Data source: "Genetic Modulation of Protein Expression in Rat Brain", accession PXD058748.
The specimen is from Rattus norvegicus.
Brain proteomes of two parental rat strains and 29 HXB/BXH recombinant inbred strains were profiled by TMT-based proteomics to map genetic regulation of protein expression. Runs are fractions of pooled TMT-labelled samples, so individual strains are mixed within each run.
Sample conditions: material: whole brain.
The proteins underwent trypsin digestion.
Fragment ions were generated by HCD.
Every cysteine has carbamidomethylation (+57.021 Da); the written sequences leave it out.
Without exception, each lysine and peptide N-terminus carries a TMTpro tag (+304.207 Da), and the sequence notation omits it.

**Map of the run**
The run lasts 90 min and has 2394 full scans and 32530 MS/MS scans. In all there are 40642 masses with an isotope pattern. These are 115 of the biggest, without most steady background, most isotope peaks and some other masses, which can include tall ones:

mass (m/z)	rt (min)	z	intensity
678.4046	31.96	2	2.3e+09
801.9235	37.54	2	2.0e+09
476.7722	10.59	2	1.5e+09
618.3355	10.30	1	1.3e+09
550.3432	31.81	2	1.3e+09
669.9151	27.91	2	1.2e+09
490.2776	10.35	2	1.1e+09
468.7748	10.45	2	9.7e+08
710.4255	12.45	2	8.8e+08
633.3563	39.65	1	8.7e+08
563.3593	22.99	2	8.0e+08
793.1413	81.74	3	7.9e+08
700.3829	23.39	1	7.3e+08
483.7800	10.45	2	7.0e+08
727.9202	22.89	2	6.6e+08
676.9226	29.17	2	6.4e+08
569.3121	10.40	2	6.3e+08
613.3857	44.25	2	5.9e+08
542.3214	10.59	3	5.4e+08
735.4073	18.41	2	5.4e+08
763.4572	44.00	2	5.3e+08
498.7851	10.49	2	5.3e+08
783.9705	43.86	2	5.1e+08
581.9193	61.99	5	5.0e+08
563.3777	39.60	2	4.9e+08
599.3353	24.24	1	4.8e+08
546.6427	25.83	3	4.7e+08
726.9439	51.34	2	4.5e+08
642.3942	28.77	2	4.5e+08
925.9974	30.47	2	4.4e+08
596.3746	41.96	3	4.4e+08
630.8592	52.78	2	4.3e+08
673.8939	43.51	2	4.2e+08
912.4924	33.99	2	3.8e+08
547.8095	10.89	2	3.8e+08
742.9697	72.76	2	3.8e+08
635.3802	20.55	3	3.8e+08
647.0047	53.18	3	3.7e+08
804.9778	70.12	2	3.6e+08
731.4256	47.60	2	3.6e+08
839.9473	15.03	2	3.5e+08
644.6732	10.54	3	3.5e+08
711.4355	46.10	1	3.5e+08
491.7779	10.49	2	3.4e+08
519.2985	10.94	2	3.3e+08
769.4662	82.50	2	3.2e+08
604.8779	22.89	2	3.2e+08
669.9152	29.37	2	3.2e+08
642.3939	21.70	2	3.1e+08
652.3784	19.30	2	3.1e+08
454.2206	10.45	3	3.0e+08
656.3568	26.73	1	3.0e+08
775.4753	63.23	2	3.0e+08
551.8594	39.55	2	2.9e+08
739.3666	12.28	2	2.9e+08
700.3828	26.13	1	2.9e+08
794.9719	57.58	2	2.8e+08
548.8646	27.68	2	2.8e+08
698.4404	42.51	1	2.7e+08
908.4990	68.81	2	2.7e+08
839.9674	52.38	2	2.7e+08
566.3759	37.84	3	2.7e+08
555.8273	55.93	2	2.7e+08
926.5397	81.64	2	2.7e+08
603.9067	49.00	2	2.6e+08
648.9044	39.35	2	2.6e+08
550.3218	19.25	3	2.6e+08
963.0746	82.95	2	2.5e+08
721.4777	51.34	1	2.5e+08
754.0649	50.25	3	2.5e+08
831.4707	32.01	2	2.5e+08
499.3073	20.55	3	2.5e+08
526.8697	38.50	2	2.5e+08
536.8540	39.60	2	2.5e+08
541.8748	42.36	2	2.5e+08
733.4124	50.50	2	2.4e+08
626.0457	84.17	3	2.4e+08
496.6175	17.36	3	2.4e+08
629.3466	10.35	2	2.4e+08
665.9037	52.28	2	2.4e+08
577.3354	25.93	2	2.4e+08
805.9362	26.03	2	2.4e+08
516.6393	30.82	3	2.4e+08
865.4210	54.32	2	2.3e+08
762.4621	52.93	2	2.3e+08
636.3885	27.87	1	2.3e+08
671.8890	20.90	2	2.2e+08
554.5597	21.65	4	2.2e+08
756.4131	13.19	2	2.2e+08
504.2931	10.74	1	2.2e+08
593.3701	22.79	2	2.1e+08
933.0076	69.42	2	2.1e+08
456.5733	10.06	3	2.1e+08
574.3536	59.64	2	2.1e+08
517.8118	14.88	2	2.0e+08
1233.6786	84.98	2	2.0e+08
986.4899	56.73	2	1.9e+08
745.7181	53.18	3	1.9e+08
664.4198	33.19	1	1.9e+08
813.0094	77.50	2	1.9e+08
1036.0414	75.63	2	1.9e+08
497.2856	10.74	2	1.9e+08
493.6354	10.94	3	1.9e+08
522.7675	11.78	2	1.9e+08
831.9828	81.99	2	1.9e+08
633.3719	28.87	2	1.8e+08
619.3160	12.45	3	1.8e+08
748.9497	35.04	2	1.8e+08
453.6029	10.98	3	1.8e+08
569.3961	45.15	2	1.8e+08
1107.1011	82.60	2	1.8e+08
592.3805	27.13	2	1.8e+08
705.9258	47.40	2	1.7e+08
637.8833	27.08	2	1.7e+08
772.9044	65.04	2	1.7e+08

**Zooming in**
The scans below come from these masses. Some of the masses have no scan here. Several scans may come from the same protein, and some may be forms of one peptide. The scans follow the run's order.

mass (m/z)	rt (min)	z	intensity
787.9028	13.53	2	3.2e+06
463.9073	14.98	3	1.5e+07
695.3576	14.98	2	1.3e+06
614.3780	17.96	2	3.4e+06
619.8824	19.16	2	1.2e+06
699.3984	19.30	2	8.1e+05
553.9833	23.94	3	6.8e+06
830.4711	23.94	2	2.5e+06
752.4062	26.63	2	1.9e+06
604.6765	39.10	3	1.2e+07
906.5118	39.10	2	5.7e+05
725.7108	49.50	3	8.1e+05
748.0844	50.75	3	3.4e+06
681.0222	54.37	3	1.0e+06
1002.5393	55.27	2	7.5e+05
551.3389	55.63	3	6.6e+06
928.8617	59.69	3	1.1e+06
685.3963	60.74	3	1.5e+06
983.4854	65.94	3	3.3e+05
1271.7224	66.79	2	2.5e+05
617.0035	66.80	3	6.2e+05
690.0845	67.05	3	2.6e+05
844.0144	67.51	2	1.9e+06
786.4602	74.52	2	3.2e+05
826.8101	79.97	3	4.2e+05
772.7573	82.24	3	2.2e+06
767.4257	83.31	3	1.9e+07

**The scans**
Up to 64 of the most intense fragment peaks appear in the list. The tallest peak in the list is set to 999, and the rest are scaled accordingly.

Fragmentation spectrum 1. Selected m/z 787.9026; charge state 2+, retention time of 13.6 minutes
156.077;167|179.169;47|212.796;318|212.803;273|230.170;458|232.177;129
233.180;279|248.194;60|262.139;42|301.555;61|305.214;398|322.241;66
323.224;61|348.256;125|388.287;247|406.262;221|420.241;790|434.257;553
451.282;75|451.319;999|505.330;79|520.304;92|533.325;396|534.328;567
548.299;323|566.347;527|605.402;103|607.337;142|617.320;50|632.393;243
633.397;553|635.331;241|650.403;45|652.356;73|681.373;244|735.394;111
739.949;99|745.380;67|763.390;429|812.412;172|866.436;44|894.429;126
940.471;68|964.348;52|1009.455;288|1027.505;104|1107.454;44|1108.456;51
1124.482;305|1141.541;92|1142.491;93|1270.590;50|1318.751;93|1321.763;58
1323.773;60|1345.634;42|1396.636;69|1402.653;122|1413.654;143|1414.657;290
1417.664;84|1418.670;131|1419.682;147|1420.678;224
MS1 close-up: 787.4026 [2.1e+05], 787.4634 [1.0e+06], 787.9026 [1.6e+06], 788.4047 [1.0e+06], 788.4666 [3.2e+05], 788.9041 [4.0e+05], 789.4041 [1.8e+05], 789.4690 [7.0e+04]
Peak annotations: y1 at 451.319 | y2 at 566.347 | y3 at 681.373 | y4 at 812.412 | y5 at 940.471 | y6 at 1027.505 | y7 at 1141.541 | b1 at 434.257 | b2 at 548.299 | b3 at 635.331 | b4 at 763.390 | b5 at 894.429 | b6 at 1009.455 | b7 at 1124.482 | b3-H2O at 617.320 | b4-H2O at 745.380 | b7-NH3 at 1107.454 | a1 at 406.262 | a2 at 520.304 | a3 at 607.337 | a4 at 735.394 | a5 at 866.436 | tag ion at 305.214 | b7-NH3 iso1 at 1108.456
First choice: ENSQMDDK
Estimated confidence: 99%

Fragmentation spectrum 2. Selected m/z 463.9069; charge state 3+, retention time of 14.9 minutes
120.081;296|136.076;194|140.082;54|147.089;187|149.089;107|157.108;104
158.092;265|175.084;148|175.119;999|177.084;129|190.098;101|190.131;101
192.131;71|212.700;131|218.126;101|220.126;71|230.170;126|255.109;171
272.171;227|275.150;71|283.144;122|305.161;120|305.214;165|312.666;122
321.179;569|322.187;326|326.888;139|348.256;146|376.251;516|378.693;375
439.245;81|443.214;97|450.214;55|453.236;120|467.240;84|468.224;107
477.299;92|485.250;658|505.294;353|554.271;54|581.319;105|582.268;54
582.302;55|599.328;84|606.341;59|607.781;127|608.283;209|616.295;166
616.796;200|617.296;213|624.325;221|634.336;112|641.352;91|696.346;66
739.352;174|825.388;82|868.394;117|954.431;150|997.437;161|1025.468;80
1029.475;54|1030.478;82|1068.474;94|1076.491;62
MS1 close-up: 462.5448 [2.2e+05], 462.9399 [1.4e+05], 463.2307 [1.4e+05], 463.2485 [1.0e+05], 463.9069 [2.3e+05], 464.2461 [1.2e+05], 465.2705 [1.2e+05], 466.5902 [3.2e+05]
Peak annotations: y1 at 175.119 | y2 at 322.187 | y3 at 485.250 | y4 at 641.352 | y4(2+) at 321.179 | y5(2+) at 378.693 | y6(2+) at 443.214 | b1 at 376.251 | b2 at 505.294 | b3 at 634.336 | b5(2+) at 453.236 | y1-H2O at 157.108 | y1-NH3 at 158.092 | y2-NH3 at 305.161 | y3-H2O at 467.240 | y3-NH3 at 468.224 | y4-NH3 at 624.325 | y4-NH3(2+) at 312.666 | y5-NH3 at 739.352 | y6-NH3 at 868.394 | y7-NH3 at 997.437 | a1 at 348.256 | a2 at 477.299 | a3 at 606.341 | int DRYF at 582.268 | immonium F at 120.081 | immonium Y at 136.076 | tag ion at 305.214
First choice: AEEDRYFR
Estimated confidence: 99%

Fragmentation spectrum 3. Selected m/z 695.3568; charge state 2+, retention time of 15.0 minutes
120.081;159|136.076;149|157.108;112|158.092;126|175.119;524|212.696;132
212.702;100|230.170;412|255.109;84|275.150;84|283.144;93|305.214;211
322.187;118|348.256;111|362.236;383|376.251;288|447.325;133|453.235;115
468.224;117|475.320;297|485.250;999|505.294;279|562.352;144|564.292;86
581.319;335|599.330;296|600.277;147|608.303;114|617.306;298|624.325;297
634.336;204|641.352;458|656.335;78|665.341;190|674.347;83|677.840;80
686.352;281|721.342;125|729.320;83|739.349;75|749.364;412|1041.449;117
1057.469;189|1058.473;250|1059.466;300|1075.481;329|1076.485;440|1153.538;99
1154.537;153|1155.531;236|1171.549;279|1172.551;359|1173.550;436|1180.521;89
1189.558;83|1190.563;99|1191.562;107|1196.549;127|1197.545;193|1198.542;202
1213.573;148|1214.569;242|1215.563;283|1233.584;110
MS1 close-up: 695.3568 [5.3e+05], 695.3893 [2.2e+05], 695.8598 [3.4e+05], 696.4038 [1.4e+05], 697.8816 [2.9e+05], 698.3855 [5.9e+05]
The same neutral mass as scan 2, in a different charge state and at about the same time. Shared peaks include that scan's b1, b2, b3, b5(2+), y1, y2, y3 and y4.
Peak annotations: y1 at 175.119 | y2 at 322.187 | y3 at 485.250 | y4 at 641.352 | b1 at 376.251 | b2 at 505.294 | b3 at 634.336 | b4 at 749.364 | b5(2+) at 453.235 | b7(2+) at 608.303 | y1-H2O at 157.108 | y1-NH3 at 158.092 | y3-NH3 at 468.224 | y4-NH3 at 624.325 | y5-NH3 at 739.349 | a1 at 348.256 | precursor-H2O(2+) at 686.352 | immonium F at 120.081 | immonium Y at 136.076 | tag ion at 305.214
First choice: AEEDRYFR
Estimated confidence: 99%

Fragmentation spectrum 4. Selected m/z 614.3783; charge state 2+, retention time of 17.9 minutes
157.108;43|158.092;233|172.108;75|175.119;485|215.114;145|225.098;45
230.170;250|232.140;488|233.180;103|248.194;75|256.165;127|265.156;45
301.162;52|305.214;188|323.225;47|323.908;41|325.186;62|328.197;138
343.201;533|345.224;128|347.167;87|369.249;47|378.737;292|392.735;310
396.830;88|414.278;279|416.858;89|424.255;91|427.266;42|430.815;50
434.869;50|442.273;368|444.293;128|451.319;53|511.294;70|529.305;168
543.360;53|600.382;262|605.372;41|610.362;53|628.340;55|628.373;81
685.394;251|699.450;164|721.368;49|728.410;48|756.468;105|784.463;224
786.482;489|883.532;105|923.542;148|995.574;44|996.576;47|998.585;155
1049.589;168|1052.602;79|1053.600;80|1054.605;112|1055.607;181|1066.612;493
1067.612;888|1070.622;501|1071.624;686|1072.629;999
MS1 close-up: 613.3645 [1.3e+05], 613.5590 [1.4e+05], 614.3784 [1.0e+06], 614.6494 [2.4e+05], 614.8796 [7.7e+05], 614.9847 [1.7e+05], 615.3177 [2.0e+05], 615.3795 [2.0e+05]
Peak annotations: y1 at 175.119 | y2 at 232.140 | y3 at 345.224 | y4 at 444.293 | y5 at 543.360 | y6 at 600.382 | y7 at 699.450 | y8 at 786.482 | b1 at 442.273 | b2 at 529.305 | b3 at 628.373 | b4 at 685.394 | b4(2+) at 343.201 | b5 at 784.463 | b5(2+) at 392.735 | b6 at 883.532 | y1-H2O at 157.108 | y1-NH3 at 158.092 | y2-NH3 at 215.114 | y3-NH3 at 328.197 | y4-NH3 at 427.266 | b2-H2O at 511.294 | b3-H2O at 610.362 | a1 at 414.278 | a5 at 756.468 | precursor-H2O(2+) at 605.372 | int VGV at 256.165 | int GVVI at 369.249 | tag ion at 305.214
First choice: HSVGVVIGR
Estimated confidence: 99%

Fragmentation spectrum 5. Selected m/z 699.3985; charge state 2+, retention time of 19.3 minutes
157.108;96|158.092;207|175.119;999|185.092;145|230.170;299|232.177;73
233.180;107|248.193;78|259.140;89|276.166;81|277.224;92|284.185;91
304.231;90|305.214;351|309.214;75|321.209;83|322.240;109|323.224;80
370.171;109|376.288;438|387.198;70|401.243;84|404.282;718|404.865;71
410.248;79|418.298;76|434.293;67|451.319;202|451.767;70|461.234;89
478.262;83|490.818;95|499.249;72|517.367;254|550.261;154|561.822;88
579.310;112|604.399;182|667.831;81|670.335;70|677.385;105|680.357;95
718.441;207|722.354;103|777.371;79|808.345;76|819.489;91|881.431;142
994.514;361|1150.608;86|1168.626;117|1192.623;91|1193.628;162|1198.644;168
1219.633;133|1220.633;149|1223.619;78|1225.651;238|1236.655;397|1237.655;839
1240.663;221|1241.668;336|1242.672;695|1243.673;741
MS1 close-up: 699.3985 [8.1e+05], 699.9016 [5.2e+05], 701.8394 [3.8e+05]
Peak annotations: y1 at 175.119 | y2 at 276.166 | y4 at 478.262 | y5 at 579.310 | y6 at 680.357 | y8 at 881.431 | y9 at 994.514 | b1 at 404.282 | b2 at 517.367 | b3 at 604.399 | b4 at 718.441 | b5 at 819.489 | y1-H2O at 157.108 | y1-NH3 at 158.092 | y2-NH3 at 259.140 | y4-NH3 at 461.234 | y7-NH3 at 777.371 | a1 at 376.288 | tag ion at 305.214
First choice: VLSNTTTTTR
Estimated confidence: 99%

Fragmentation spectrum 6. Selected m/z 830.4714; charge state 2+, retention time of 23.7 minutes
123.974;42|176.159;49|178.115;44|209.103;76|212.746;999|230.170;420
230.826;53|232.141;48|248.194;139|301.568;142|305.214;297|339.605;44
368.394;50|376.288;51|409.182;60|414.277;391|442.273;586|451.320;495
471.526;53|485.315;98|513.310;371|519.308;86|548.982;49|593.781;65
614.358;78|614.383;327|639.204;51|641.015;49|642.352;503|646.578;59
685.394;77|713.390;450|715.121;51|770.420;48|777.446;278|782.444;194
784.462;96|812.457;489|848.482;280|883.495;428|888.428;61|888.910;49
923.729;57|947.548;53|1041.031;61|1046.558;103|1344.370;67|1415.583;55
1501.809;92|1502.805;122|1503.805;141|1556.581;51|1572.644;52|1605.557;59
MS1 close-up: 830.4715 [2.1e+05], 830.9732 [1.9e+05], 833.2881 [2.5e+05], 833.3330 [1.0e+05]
Peak annotations: y1 at 451.320 | y2 at 614.383 | y3 at 777.446 | y4 at 848.482 | y5 at 947.548 | b1 at 442.273 | b2 at 513.310 | b3 at 642.352 | b4 at 713.390 | b5 at 812.457 | b6 at 883.495 | b7 at 1046.558 | a1 at 414.277 | a2 at 485.315 | a3 at 614.358 | a4 at 685.394 | a5 at 784.462 | tag ion at 305.214
First choice: HAEAVAYYK
Estimated confidence: 99%

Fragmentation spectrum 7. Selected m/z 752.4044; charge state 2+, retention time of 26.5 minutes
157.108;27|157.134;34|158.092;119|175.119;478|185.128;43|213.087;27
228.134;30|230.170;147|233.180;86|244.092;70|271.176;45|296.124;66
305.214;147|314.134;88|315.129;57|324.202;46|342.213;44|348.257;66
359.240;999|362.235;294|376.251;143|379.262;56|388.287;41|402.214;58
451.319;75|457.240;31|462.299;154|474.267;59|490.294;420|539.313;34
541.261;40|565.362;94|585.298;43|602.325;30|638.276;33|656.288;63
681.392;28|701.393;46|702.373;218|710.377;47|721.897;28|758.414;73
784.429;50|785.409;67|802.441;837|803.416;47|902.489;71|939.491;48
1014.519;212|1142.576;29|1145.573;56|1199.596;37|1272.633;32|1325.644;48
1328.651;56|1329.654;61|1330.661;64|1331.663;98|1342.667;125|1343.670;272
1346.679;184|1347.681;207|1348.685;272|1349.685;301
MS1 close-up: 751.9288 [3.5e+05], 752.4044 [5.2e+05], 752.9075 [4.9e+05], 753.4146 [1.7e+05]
Peak annotations: y1 at 175.119 | y3 at 359.240 | y4 at 474.267 | y5 at 602.325 | y6 at 701.393 | y7 at 802.441 | y9 at 1014.519 | y10 at 1142.576 | b1 at 362.235 | b2 at 490.294 | b4 at 702.373 | b5 at 803.416 | b6 at 902.489 | b8 at 1145.573 | y1-H2O at 157.108 | y1-NH3 at 158.092 | y2-NH3 at 271.176 | y3-NH3 at 342.213 | y4-NH3 at 457.240 | y5-NH3 at 585.298 | y7-H2O at 784.429 | b5-H2O at 785.409 | a2 at 462.299 | int AL-CO at 157.134 | int AL at 185.128 | int PD at 213.087 | int VQ at 228.134 | int QD at 244.092 | int PDT-H2O at 296.124 | int PDT at 314.134 | int QDA at 315.129 | int PDTVQ at 541.261 | int PDTVQD at 656.288 | tag ion at 305.214
First choice: GQPDTVQDALR
Estimated confidence: 99%

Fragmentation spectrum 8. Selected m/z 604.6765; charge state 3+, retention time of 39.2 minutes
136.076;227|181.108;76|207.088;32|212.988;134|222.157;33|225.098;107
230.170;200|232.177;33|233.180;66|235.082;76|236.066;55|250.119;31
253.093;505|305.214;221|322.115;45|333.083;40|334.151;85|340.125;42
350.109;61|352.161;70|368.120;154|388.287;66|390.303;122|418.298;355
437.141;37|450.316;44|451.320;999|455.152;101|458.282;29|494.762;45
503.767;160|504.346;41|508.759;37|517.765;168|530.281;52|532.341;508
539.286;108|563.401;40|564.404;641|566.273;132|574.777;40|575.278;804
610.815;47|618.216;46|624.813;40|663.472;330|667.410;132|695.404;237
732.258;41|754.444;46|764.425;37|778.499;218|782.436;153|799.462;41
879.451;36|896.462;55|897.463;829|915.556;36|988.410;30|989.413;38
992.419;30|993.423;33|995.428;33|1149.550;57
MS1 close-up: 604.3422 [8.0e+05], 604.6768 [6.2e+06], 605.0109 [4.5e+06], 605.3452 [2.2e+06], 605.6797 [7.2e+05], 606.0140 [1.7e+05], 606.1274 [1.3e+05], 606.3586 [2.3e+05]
Peak annotations: y1 at 451.320 | y2 at 564.404 | y3 at 663.472 | y4 at 778.499 | y5 at 915.556 | y5(2+) at 458.282 | b1 at 418.298 | b2 at 532.341 | b3 at 695.404 | b4 at 782.436 | b5 at 897.463 | b6(2+) at 517.765 | b7 at 1149.550 | b7(2+) at 575.278 | b8(2+) at 624.813 | b4-H2O at 764.425 | b5-H2O at 879.451 | b6-H2O(2+) at 508.759 | b7-H2O(2+) at 566.273 | a1 at 390.303 | a2 at 504.346 | a3 at 667.410 | a4 at 754.444 | int DH-CO at 225.098 | int DH at 253.093 | int SDH-H2O at 322.115 | int SDH at 340.125 | int HDV at 352.161 | int DHD at 368.120 | int SDHD at 455.152 | immonium Y at 136.076 | tag ion at 305.214
First choice: LNYSDHDVIK
Estimated confidence: 99%

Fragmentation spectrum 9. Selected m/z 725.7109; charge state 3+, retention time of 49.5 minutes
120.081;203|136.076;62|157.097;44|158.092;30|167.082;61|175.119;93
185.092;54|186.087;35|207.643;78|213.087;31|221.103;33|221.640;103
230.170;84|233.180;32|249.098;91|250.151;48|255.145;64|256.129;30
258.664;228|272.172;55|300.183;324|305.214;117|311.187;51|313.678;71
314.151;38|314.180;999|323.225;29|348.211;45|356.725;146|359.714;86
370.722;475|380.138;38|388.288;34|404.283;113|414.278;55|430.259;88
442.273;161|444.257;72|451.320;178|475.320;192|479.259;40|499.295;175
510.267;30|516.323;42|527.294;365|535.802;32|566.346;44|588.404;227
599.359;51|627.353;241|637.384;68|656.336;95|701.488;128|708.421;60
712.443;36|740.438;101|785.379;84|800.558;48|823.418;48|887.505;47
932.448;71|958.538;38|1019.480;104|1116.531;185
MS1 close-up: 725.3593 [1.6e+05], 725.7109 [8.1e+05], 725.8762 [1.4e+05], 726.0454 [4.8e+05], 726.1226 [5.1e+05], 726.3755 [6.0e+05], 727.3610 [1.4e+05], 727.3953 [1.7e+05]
Peak annotations: y1 at 175.119 | y2 at 272.172 | y5 at 527.294 | y6 at 656.336 | y7 at 785.379 | y8 at 932.448 | y9 at 1019.480 | y10 at 1116.531 | b1 at 442.273 | b1(2+) at 221.640 | b2 at 499.295 | b2(2+) at 250.151 | b3 at 627.353 | b3(2+) at 314.180 | b4 at 740.438 | b4(2+) at 370.722 | b5 at 887.505 | b5(2+) at 444.257 | b6 at 958.538 | y1-NH3 at 158.092 | y2-NH3 at 255.145 | y5-NH3 at 510.267 | a1 at 414.278 | a3 at 599.359 | a4 at 712.443 | int PS-CO at 157.097 | int PS-H2O at 167.082 | int PS at 185.092 | int GQ at 186.087 | int PAS at 256.129 | immonium F at 120.081 | tag ion at 305.214
First choice: HGQLFATPSFEEPASPR
Estimated confidence: 99%

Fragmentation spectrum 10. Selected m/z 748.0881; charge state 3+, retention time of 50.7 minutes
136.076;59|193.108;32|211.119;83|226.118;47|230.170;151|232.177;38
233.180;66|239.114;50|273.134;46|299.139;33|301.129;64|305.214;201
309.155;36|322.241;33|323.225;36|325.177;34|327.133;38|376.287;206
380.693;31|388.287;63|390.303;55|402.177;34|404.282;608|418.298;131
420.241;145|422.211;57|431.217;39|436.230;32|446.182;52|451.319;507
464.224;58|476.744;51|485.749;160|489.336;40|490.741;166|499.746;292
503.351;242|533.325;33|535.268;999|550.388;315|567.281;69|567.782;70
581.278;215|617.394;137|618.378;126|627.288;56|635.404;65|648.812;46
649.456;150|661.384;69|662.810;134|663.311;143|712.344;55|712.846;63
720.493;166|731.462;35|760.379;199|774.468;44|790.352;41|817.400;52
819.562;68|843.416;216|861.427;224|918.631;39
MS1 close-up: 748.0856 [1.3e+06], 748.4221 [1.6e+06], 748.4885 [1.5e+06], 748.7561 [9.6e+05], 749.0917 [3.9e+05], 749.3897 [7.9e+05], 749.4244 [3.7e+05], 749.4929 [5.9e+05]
Peak annotations: y1 at 451.319 | y2 at 550.388 | y3 at 649.456 | y4 at 720.493 | y5 at 819.562 | y6 at 918.631 | b1 at 420.241 | b2 at 535.268 | b4 at 760.379 | b5 at 861.427 | b6(2+) at 499.746 | b7(2+) at 581.278 | b8(2+) at 662.810 | b9(2+) at 712.344 | b5-H2O at 843.416 | b6-H2O(2+) at 490.741 | int TH-CO at 211.119 | int PQ at 226.118 | int TH at 239.114 | int HY-CO at 273.134 | int YY-CO at 299.139 | int HY at 301.129 | int YY at 327.133 | int THY at 402.177 | int PQTH at 464.224 | int PQTHY at 627.288 | int PQTHYY at 790.352 | immonium Y at 136.076 | tag ion at 305.214 | b8(2+) iso1 at 663.311 | b9(2+) iso1 at 712.846
First choice: DDPQTHYYVVAVVK
Estimated confidence: 90%

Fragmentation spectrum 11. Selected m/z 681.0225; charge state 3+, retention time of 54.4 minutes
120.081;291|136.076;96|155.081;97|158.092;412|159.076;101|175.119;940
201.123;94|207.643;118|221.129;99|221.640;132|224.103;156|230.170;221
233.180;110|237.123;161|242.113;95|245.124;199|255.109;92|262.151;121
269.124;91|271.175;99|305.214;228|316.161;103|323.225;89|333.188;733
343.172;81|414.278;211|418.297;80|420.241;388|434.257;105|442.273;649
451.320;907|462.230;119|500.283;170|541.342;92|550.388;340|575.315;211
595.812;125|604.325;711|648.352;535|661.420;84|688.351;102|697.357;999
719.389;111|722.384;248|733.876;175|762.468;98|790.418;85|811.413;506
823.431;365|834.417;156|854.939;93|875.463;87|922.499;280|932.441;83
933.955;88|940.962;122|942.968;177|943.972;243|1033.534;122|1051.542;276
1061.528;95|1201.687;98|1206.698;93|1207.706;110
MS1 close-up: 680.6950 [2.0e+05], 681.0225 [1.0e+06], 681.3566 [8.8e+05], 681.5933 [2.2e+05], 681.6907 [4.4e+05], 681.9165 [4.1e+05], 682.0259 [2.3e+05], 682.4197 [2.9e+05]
Peak annotations: y1 at 175.119 | y2 at 262.151 | y3 at 333.188 | y4 at 462.230 | y5 at 575.315 | y6 at 722.384 | y7 at 823.431 | y8 at 922.499 | y9 at 1051.542 | y10(2+) at 604.325 | y12(2+) at 697.357 | y14(2+) at 811.413 | b1 at 420.241 | b3 at 648.352 | b4 at 719.389 | b5 at 834.417 | b10(2+) at 733.876 | b11(2+) at 790.418 | b12(2+) at 854.939 | y1-NH3 at 158.092 | y2-NH3 at 245.124 | y3-NH3 at 316.161 | y9-H2O at 1033.534 | y10-NH3(2+) at 595.812 | y12-H2O(2+) at 688.351 | int AS at 159.076 | int VT at 201.123 | int ADR at 343.172 | immonium F at 120.081 | tag ion at 305.214
First choice: DLDADREVTFLEASR
Estimated confidence: 99%

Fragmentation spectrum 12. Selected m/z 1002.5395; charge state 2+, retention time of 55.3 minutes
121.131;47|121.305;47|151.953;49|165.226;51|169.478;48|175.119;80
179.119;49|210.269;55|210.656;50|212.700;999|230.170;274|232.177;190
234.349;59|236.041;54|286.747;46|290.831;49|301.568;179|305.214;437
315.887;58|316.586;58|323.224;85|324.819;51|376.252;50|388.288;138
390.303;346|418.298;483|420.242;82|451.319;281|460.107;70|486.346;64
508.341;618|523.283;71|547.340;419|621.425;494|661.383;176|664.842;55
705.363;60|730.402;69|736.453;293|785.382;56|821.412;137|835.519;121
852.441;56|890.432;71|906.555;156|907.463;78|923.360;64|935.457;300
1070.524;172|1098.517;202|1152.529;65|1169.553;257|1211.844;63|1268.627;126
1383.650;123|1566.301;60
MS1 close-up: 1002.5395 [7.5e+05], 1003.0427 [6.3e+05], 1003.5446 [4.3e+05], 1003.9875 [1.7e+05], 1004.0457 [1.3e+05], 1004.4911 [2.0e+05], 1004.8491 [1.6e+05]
Peak annotations: y1 at 451.319 | y2 at 508.341 | y3 at 621.425 | y4 at 736.453 | y5 at 835.519 | y6 at 906.555 | b1 at 418.298 | b2 at 547.340 | b3 at 661.383 | b4 at 821.412 | b5 at 935.457 | b6 at 1098.517 | b7 at 1169.553 | b8 at 1268.627 | b9 at 1383.650 | y11-NH3(2+) at 785.382 | b7-NH3 at 1152.529 | a1 at 390.303 | a5 at 907.463 | a6 at 1070.524 | tag ion at 305.214
First choice: LENCNYAVDLGK
Estimated confidence: 99%

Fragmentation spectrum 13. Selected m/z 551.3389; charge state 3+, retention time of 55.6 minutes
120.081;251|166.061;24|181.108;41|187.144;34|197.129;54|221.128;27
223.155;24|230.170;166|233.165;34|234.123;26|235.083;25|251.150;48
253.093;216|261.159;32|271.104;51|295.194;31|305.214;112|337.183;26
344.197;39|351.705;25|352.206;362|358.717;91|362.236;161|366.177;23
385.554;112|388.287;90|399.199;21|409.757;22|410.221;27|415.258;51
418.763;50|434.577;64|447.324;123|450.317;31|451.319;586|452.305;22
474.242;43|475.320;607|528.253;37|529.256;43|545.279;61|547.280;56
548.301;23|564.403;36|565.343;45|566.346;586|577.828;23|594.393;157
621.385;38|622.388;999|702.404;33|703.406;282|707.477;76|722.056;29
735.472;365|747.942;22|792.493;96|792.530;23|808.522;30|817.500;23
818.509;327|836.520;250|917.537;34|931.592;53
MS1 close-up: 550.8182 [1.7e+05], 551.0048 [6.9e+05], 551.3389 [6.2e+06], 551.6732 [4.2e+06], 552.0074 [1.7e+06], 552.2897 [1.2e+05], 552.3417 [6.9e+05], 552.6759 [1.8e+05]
Peak annotations: y1 at 451.319 | y2 at 566.346 | y3 at 703.406 | y3(2+) at 352.206 | y5 at 917.537 | b1 at 362.236 | b2 at 475.320 | b3 at 622.388 | b4 at 735.472 | b5 at 836.520 | b5-H2O at 818.509 | b6-H2O at 931.592 | a2 at 447.324 | a3 at 594.393 | a4 at 707.477 | a5 at 808.522 | int IH-CO at 223.155 | int LF-CO at 233.165 | int IH at 251.150 | int HD at 253.093 | int LF at 261.159 | int IHD at 366.177 | immonium F at 120.081 | tag ion at 305.214
First choice: GLFITIHDK
Estimated confidence: 99%

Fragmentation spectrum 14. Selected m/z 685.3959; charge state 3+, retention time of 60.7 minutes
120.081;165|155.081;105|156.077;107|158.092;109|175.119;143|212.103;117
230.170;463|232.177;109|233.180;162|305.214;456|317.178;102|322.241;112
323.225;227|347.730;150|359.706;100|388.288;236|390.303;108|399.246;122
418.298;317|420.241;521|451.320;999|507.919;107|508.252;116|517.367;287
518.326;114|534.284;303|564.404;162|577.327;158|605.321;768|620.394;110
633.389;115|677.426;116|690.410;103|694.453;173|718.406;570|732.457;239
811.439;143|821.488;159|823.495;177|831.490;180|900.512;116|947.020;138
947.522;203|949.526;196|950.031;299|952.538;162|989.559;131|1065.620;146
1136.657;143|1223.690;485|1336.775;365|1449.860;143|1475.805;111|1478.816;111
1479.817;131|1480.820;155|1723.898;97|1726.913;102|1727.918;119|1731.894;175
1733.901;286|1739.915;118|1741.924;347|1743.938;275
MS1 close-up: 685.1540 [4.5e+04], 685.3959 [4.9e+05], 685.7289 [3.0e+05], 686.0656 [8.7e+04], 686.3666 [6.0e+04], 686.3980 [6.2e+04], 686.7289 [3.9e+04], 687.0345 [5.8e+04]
Peak annotations: y1 at 451.320 | y3 at 694.453 | y3(2+) at 347.730 | y4 at 823.495 | y5 at 952.538 | y6 at 1065.620 | y7 at 1136.657 | y8 at 1223.690 | y9 at 1336.775 | y10 at 1449.860 | b1 at 420.241 | b2 at 534.284 | b3 at 605.321 | b4 at 718.406 | b5 at 831.490 | b7 at 989.559 | y3-NH3 at 677.426 | b6-H2O at 900.512 | a3 at 577.327 | a4 at 690.410 | tag ion at 305.214
First choice: DNALLSAIEESRK
Estimated confidence: 99%

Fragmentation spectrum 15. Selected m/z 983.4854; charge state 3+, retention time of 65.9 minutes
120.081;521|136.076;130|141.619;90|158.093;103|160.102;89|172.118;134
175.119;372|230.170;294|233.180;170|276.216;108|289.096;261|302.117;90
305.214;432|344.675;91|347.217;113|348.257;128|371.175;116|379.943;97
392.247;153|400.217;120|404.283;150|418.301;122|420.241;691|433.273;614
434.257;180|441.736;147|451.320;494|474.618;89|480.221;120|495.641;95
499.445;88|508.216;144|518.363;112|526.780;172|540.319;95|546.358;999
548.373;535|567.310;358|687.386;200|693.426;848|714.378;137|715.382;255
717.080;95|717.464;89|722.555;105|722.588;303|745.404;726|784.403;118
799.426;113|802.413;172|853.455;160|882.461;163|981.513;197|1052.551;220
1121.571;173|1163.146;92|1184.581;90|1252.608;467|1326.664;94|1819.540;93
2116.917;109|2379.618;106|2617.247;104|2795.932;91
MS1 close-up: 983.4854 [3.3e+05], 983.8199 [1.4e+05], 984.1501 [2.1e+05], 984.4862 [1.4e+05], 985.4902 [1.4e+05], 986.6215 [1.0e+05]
Peak annotations: y1 at 175.119 | y6 at 745.404 | y7 at 882.461 | y7(2+) at 441.736 | y11 at 1252.608 | b1 at 433.273 | b2 at 546.358 | b3 at 693.426 | b4 at 853.455 | b5 at 981.513 | b6 at 1052.551 | y1-NH3 at 158.093 | a2 at 518.363 | int PCL at 371.175 | int PGSEH at 508.216 | immonium F at 120.081 | tag ion at 305.214
First choice: QIFCQACLIEEPGSEHPCLISR
Estimated confidence: 90%

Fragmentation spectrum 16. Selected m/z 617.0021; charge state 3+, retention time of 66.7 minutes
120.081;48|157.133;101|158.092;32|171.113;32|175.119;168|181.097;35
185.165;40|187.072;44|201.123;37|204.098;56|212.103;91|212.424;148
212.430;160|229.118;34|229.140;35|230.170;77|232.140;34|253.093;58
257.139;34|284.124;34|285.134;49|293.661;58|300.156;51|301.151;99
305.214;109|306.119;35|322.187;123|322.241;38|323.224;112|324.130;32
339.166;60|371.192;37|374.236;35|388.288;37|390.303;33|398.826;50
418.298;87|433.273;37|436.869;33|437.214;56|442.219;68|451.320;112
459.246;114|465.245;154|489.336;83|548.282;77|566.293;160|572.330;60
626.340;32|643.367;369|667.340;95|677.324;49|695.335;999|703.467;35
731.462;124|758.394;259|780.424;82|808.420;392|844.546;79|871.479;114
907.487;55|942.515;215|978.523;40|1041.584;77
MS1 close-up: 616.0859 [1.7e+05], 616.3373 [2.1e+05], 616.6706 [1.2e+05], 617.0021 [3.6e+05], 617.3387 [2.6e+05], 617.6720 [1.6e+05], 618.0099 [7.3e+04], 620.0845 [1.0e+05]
Peak annotations: y1 at 175.119 | y2 at 322.187 | y3 at 459.246 | y4 at 572.330 | y5 at 643.367 | y6 at 758.394 | y7 at 871.479 | y8 at 942.515 | y9 at 1041.584 | b1 at 465.245 | b2 at 566.293 | b3 at 695.335 | b4 at 808.420 | b5 at 907.487 | b6 at 978.523 | y1-NH3 at 158.092 | y3-NH3 at 442.219 | y5-NH3 at 626.340 | b2-H2O at 548.282 | b3-H2O at 677.324 | a3 at 667.340 | a4 at 780.424 | int VA at 171.113 | int DA at 187.072 | int ID-CO at 201.123 | int ID at 229.118 | int HF-CO at 257.139 | int HF at 285.134 | int AID at 300.156 | int AIDA at 371.192 | int DALH at 437.214 | immonium F at 120.081 | tag ion at 305.214
First choice: CTEIVAIDALHFR
Estimated confidence: 99%

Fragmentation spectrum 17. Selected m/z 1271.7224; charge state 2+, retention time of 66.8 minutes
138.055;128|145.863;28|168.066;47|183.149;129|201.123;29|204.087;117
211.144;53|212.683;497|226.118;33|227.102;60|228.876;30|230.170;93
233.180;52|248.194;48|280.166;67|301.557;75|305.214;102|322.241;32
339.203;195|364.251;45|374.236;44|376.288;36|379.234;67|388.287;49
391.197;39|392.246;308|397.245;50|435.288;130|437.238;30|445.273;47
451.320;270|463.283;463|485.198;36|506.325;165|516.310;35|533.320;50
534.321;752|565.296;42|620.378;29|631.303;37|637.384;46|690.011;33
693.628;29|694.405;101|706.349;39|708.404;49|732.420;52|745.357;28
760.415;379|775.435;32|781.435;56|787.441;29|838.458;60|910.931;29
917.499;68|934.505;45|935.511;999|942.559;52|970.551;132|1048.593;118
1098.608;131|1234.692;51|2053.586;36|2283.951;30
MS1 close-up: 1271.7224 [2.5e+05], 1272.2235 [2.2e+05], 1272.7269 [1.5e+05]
Peak annotations: y1 at 451.320 | y3 at 637.384 | y4 at 694.405 | y5 at 781.435 | y6 at 838.458 | y7 at 935.511 | y8 at 1048.593 | y10 at 1234.692 | b1 at 392.246 | b2 at 463.283 | b3 at 534.321 | b5 at 760.415 | b7 at 970.551 | b8 at 1098.608 | y7-H2O at 917.499 | b2-H2O at 445.273 | b3-H2O at 516.310 | a1 at 364.251 | a2 at 435.288 | a3 at 506.325 | a5 at 732.420 | a7 at 942.559 | int PI-CO at 183.149 | int IS at 201.123 | int PI at 211.144 | int QP at 226.118 | int PE at 227.102 | int PIQ at 339.203 | int PISV at 397.245 | int PEPI at 437.238 | int PGSGGE at 485.198 | int PEPIQ at 565.296 | tag ion at 305.214
First choice: SAAPEPIQPISVIPGSGGEK
Estimated confidence: 99%

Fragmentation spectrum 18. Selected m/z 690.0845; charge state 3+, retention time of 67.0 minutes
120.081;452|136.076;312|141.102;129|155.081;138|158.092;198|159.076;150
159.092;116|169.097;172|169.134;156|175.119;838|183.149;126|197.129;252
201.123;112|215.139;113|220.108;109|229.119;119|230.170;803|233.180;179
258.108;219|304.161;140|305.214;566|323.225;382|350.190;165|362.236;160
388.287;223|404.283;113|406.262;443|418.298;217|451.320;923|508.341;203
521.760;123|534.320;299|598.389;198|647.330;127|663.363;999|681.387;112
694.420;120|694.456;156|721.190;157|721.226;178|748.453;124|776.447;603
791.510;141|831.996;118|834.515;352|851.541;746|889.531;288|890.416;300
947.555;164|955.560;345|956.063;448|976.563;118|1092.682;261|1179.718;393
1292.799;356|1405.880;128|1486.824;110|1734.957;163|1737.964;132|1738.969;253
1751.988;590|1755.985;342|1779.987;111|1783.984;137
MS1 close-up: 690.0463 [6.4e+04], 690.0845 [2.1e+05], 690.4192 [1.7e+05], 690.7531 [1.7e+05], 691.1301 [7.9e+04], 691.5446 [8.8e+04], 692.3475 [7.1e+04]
Peak annotations: y1 at 175.119 | y4 at 851.541 | y6 at 1092.682 | y7 at 1179.718 | y8 at 1292.799 | y9 at 1405.880 | y11(2+) at 831.996 | b1 at 406.262 | b2 at 534.320 | b3 at 663.363 | b4 at 776.447 | b5 at 889.531 | b6 at 976.563 | y1-NH3 at 158.092 | y4-NH3 at 834.515 | a4 at 748.453 | immonium F at 120.081 | tag ion at 305.214
First choice: TQEILSQLPFKR
Estimated confidence: 99%

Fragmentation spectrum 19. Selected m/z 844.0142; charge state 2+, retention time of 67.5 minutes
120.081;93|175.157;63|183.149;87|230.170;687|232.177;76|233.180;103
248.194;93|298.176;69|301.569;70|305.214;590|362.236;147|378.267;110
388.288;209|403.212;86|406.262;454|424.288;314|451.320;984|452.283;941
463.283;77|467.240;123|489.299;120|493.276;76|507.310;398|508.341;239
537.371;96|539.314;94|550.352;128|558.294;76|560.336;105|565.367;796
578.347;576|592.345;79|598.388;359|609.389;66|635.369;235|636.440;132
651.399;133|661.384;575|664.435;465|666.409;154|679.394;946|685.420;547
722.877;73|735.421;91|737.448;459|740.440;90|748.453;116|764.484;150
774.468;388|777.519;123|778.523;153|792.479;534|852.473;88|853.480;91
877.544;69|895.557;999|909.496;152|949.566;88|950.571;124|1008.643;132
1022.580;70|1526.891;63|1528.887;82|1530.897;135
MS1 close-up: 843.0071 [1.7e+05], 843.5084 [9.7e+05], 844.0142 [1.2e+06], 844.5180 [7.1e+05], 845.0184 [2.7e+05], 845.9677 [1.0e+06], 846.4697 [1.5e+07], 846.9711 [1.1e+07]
Peak annotations: y1 at 451.320 | y2 at 598.388 | y3 at 685.420 | y5 at 895.557 | y6 at 1008.643 | b1 at 406.262 | b2 at 507.310 | b3 at 578.347 | b4 at 679.394 | b5 at 792.479 | y5-H2O at 877.544 | b2-H2O at 489.299 | b3-H2O at 560.336 | b4-H2O at 661.384 | b5-H2O at 774.468 | a1 at 378.267 | a3 at 550.352 | a4 at 651.399 | a5 at 764.484 | int PLS at 298.176 | immonium F at 120.081 | tag ion at 305.214
First choice: TTATLPLSFK
Estimated confidence: 99%

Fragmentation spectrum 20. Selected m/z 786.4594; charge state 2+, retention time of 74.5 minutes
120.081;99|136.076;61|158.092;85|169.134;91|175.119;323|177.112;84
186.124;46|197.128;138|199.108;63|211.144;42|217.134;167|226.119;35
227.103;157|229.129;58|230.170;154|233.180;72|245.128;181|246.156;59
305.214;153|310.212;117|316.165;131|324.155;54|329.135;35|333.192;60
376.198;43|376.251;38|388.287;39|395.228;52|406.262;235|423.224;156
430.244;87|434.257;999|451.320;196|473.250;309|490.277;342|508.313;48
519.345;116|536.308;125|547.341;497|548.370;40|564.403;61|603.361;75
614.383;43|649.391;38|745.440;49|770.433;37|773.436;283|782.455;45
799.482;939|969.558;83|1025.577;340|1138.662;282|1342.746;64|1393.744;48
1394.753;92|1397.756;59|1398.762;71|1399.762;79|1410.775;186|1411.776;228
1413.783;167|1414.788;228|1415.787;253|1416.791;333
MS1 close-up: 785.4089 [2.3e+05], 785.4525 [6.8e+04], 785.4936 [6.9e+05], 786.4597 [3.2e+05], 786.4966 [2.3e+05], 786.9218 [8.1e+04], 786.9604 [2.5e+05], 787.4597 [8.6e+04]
Peak annotations: y1 at 175.119 | y2 at 246.156 | y4 at 490.277 | y5 at 603.361 | y7 at 799.482 | y9 at 1025.577 | y10 at 1138.662 | b1 at 434.257 | b2 at 547.341 | b4 at 773.436 | b6 at 969.558 | y1-NH3 at 158.092 | y2-NH3 at 229.129 | y3-NH3 at 376.198 | y4-NH3 at 473.250 | y7-NH3 at 782.455 | a1 at 406.262 | a2 at 519.345 | a4 at 745.440 | int PV-CO at 169.134 | int PV at 197.128 | int PE-CO at 199.108 | int LP at 211.144 | int PF-CO at 217.134 | int PE at 227.103 | int PF at 245.128 | int PVI at 310.212 | int PFA at 316.165 | int PEP at 324.155 | int PEPV at 423.224 | int PEPVI at 536.308 | immonium F at 120.081 | tag ion at 305.214
First choice: ELPEPVIPFAR
Estimated confidence: 99%

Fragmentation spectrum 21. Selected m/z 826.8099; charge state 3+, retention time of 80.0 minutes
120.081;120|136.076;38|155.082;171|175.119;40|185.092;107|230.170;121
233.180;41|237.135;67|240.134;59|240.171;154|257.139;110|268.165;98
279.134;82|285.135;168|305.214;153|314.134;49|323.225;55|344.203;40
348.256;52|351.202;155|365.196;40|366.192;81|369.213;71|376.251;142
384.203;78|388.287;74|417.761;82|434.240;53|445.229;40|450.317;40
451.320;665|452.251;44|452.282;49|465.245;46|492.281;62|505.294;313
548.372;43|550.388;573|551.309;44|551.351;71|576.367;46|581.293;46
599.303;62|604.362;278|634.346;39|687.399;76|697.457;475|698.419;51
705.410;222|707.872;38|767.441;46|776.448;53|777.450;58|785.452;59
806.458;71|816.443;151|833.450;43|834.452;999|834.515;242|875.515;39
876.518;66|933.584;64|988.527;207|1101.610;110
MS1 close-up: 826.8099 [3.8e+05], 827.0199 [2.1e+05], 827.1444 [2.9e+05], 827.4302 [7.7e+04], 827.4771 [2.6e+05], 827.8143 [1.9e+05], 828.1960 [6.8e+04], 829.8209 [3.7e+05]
Peak annotations: y1 at 451.320 | y2 at 550.388 | y3 at 697.457 | y4 at 834.515 | y4(2+) at 417.761 | y5 at 933.584 | b1 at 376.251 | b2 at 505.294 | b3 at 604.362 | b4 at 705.410 | b5 at 834.452 | b7 at 988.527 | b8 at 1101.610 | b4-H2O at 687.399 | b5-H2O at 816.443 | a1 at 348.256 | a3 at 576.367 | a5 at 806.458 | int PG at 155.082 | int VH at 237.135 | int HF-CO at 257.139 | int PGI at 268.165 | int HF at 285.135 | int PGIT at 369.213 | int VHF at 384.203 | int ITTE at 445.229 | int PGITTE at 599.303 | immonium F at 120.081 | tag ion at 305.214
First choice: AEVTEPGITTELVHFVK
Estimated confidence: 99%

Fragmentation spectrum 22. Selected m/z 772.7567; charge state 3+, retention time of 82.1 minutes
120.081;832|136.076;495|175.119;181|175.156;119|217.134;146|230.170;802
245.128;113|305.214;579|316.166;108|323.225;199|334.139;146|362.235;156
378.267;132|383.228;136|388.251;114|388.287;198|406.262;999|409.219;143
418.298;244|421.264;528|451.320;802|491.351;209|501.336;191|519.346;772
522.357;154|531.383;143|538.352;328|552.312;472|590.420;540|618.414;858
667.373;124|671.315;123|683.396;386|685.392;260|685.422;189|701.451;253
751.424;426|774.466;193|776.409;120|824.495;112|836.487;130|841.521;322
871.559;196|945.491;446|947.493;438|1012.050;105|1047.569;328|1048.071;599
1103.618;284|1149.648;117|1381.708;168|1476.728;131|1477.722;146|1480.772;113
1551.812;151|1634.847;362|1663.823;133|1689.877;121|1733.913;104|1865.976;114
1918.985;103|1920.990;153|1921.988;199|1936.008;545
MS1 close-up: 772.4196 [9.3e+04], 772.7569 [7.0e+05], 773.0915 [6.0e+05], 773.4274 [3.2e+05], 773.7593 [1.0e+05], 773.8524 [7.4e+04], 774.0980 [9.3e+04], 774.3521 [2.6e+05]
Peak annotations: y1 at 451.320 | y2 at 538.352 | y3 at 685.422 | y4 at 841.521 | y4(2+) at 421.264 | y6 at 1103.618 | y6(2+) at 552.312 | y8 at 1381.708 | y9 at 1480.772 | y10 at 1551.812 | y10(2+) at 776.409 | b1 at 406.262 | b2 at 519.346 | b3 at 618.414 | b5 at 836.487 | y4-NH3 at 824.495 | y11-CH4SO at 1634.847 | y12-CH4SO at 1733.913 | y13-NH3(2+) at 947.493 | b2-H2O at 501.336 | b4-CH4SO at 701.451 | b6-CH4SO at 871.559 | b8-CH4SO at 1149.648 | a1 at 378.267 | a2 at 491.351 | a3 at 590.420 | precursor-CH4SO(3+) at 751.424 | immonium F at 120.081 | immonium Y at 136.076 | tag ion at 305.214
First choice: TLVM[Oxidation]AVYDFDRFSK
Estimated confidence: 99%

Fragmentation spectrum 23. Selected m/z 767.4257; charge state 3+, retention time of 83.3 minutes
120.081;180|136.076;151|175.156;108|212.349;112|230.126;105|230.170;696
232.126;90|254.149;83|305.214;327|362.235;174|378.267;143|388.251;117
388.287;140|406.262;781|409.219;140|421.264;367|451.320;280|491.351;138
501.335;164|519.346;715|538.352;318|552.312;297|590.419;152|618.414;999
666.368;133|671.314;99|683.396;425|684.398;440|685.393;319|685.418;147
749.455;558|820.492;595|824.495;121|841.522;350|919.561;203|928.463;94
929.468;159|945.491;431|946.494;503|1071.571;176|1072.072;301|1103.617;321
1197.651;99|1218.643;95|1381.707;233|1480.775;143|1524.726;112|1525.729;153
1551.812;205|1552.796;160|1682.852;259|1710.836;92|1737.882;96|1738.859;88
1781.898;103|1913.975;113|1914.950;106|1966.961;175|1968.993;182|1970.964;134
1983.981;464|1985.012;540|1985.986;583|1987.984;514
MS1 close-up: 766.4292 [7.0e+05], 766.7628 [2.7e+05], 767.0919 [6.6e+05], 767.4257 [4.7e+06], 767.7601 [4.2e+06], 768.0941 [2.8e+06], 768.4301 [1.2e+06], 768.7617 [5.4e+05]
Compared with scan 22, the neutral mass is about 15.99 Da lighter. Shared peaks include scan 22's y3, y4, y4(2+), y6, y6(2+), y8, y9 and y10. Shifted by that mass: scan 22's b5 to 820.492.
Peak annotations: y1 at 451.320 | y2 at 538.352 | y3 at 685.418 | y4 at 841.522 | y4(2+) at 421.264 | y6 at 1103.617 | y6(2+) at 552.312 | y7 at 1218.643 | y8 at 1381.707 | y9 at 1480.775 | y10 at 1551.812 | y11 at 1682.852 | b1 at 406.262 | b2 at 519.346 | b3 at 618.414 | b4 at 749.455 | b5 at 820.492 | b6 at 919.561 | b8 at 1197.651 | y4-NH3 at 824.495 | b2-H2O at 501.335 | a1 at 378.267 | a2 at 491.351 | a3 at 590.419 | immonium F at 120.081 | immonium Y at 136.076 | tag ion at 305.214
First choice: TLVMAVYDFDRFSK
Estimated confidence: 99%

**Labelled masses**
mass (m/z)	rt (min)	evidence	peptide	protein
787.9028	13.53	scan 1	ENSQMDDK	Vps35
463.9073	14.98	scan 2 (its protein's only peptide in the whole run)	AEEDRYFR	Atp5if1 (rests on one peptide)
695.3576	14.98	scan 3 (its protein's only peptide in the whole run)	AEEDRYFR	Atp5if1 (rests on one peptide)
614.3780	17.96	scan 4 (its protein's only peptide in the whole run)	HSVGVVIGR	Khsrp (rests on one peptide)
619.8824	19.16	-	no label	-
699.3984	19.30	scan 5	VLSNTTTTTR	Nbas
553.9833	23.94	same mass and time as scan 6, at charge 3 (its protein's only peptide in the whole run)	HAEAVAYYK	Sgta (rests on one peptide)
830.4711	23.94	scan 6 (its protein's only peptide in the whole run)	HAEAVAYYK	Sgta (rests on one peptide)
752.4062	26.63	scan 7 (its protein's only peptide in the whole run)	GQPDTVQDALR	Ptpn23 (rests on one peptide)
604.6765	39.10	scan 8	LNYSDHDVIK	Ap2m1
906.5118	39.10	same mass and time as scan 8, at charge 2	LNYSDHDVIK	Ap2m1
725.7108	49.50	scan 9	HGQLFATPSFEEPASPR	Arhgap22
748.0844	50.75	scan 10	DDPQTHYYVVAVVK	a variant or close relative of Tf
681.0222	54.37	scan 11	DLDADREVTFLEASR	Rab4a
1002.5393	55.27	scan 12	LENCNYAVDLGK	Lcp1
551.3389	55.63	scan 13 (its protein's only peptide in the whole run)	GLFITIHDK	Me3 (rests on one peptide)
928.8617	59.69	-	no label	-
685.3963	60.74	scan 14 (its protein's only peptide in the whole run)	DNALLSAIEESRK	Nup93 (rests on one peptide)
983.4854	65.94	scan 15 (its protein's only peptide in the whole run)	QIFCQACLIEEPGSEHPCLISR	Ubr1 (rests on one peptide)
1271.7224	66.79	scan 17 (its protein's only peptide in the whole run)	SAAPEPIQPISVIPGSGGEK	Tab3 (rests on one peptide)
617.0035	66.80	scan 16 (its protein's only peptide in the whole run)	CTEIVAIDALHFR	Parg (rests on one peptide)
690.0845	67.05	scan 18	TQEILSQLPFKR	Glrx
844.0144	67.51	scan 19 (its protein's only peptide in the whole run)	TTATLPLSFK	Chrm3 (rests on one peptide)
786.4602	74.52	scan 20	ELPEPVIPFAR	Arhgap22
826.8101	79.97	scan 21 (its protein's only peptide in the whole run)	AEVTEPGITTELVHFVK	Ryr3 (rests on one peptide)
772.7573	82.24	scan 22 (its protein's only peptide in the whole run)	TLVM[Oxidation]AVYDFDRFSK	Syt1 (rests on one peptide)
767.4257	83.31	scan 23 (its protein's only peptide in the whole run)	TLVMAVYDFDRFSK	Syt1 (rests on one peptide)

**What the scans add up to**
- Scans 9 and 20: 2 peptides of Rho GTPase activating protein 22 (Arhgap22, A0A0G2JTT7). These scans cover residues 253-263 and 361-377 of its 716 residues.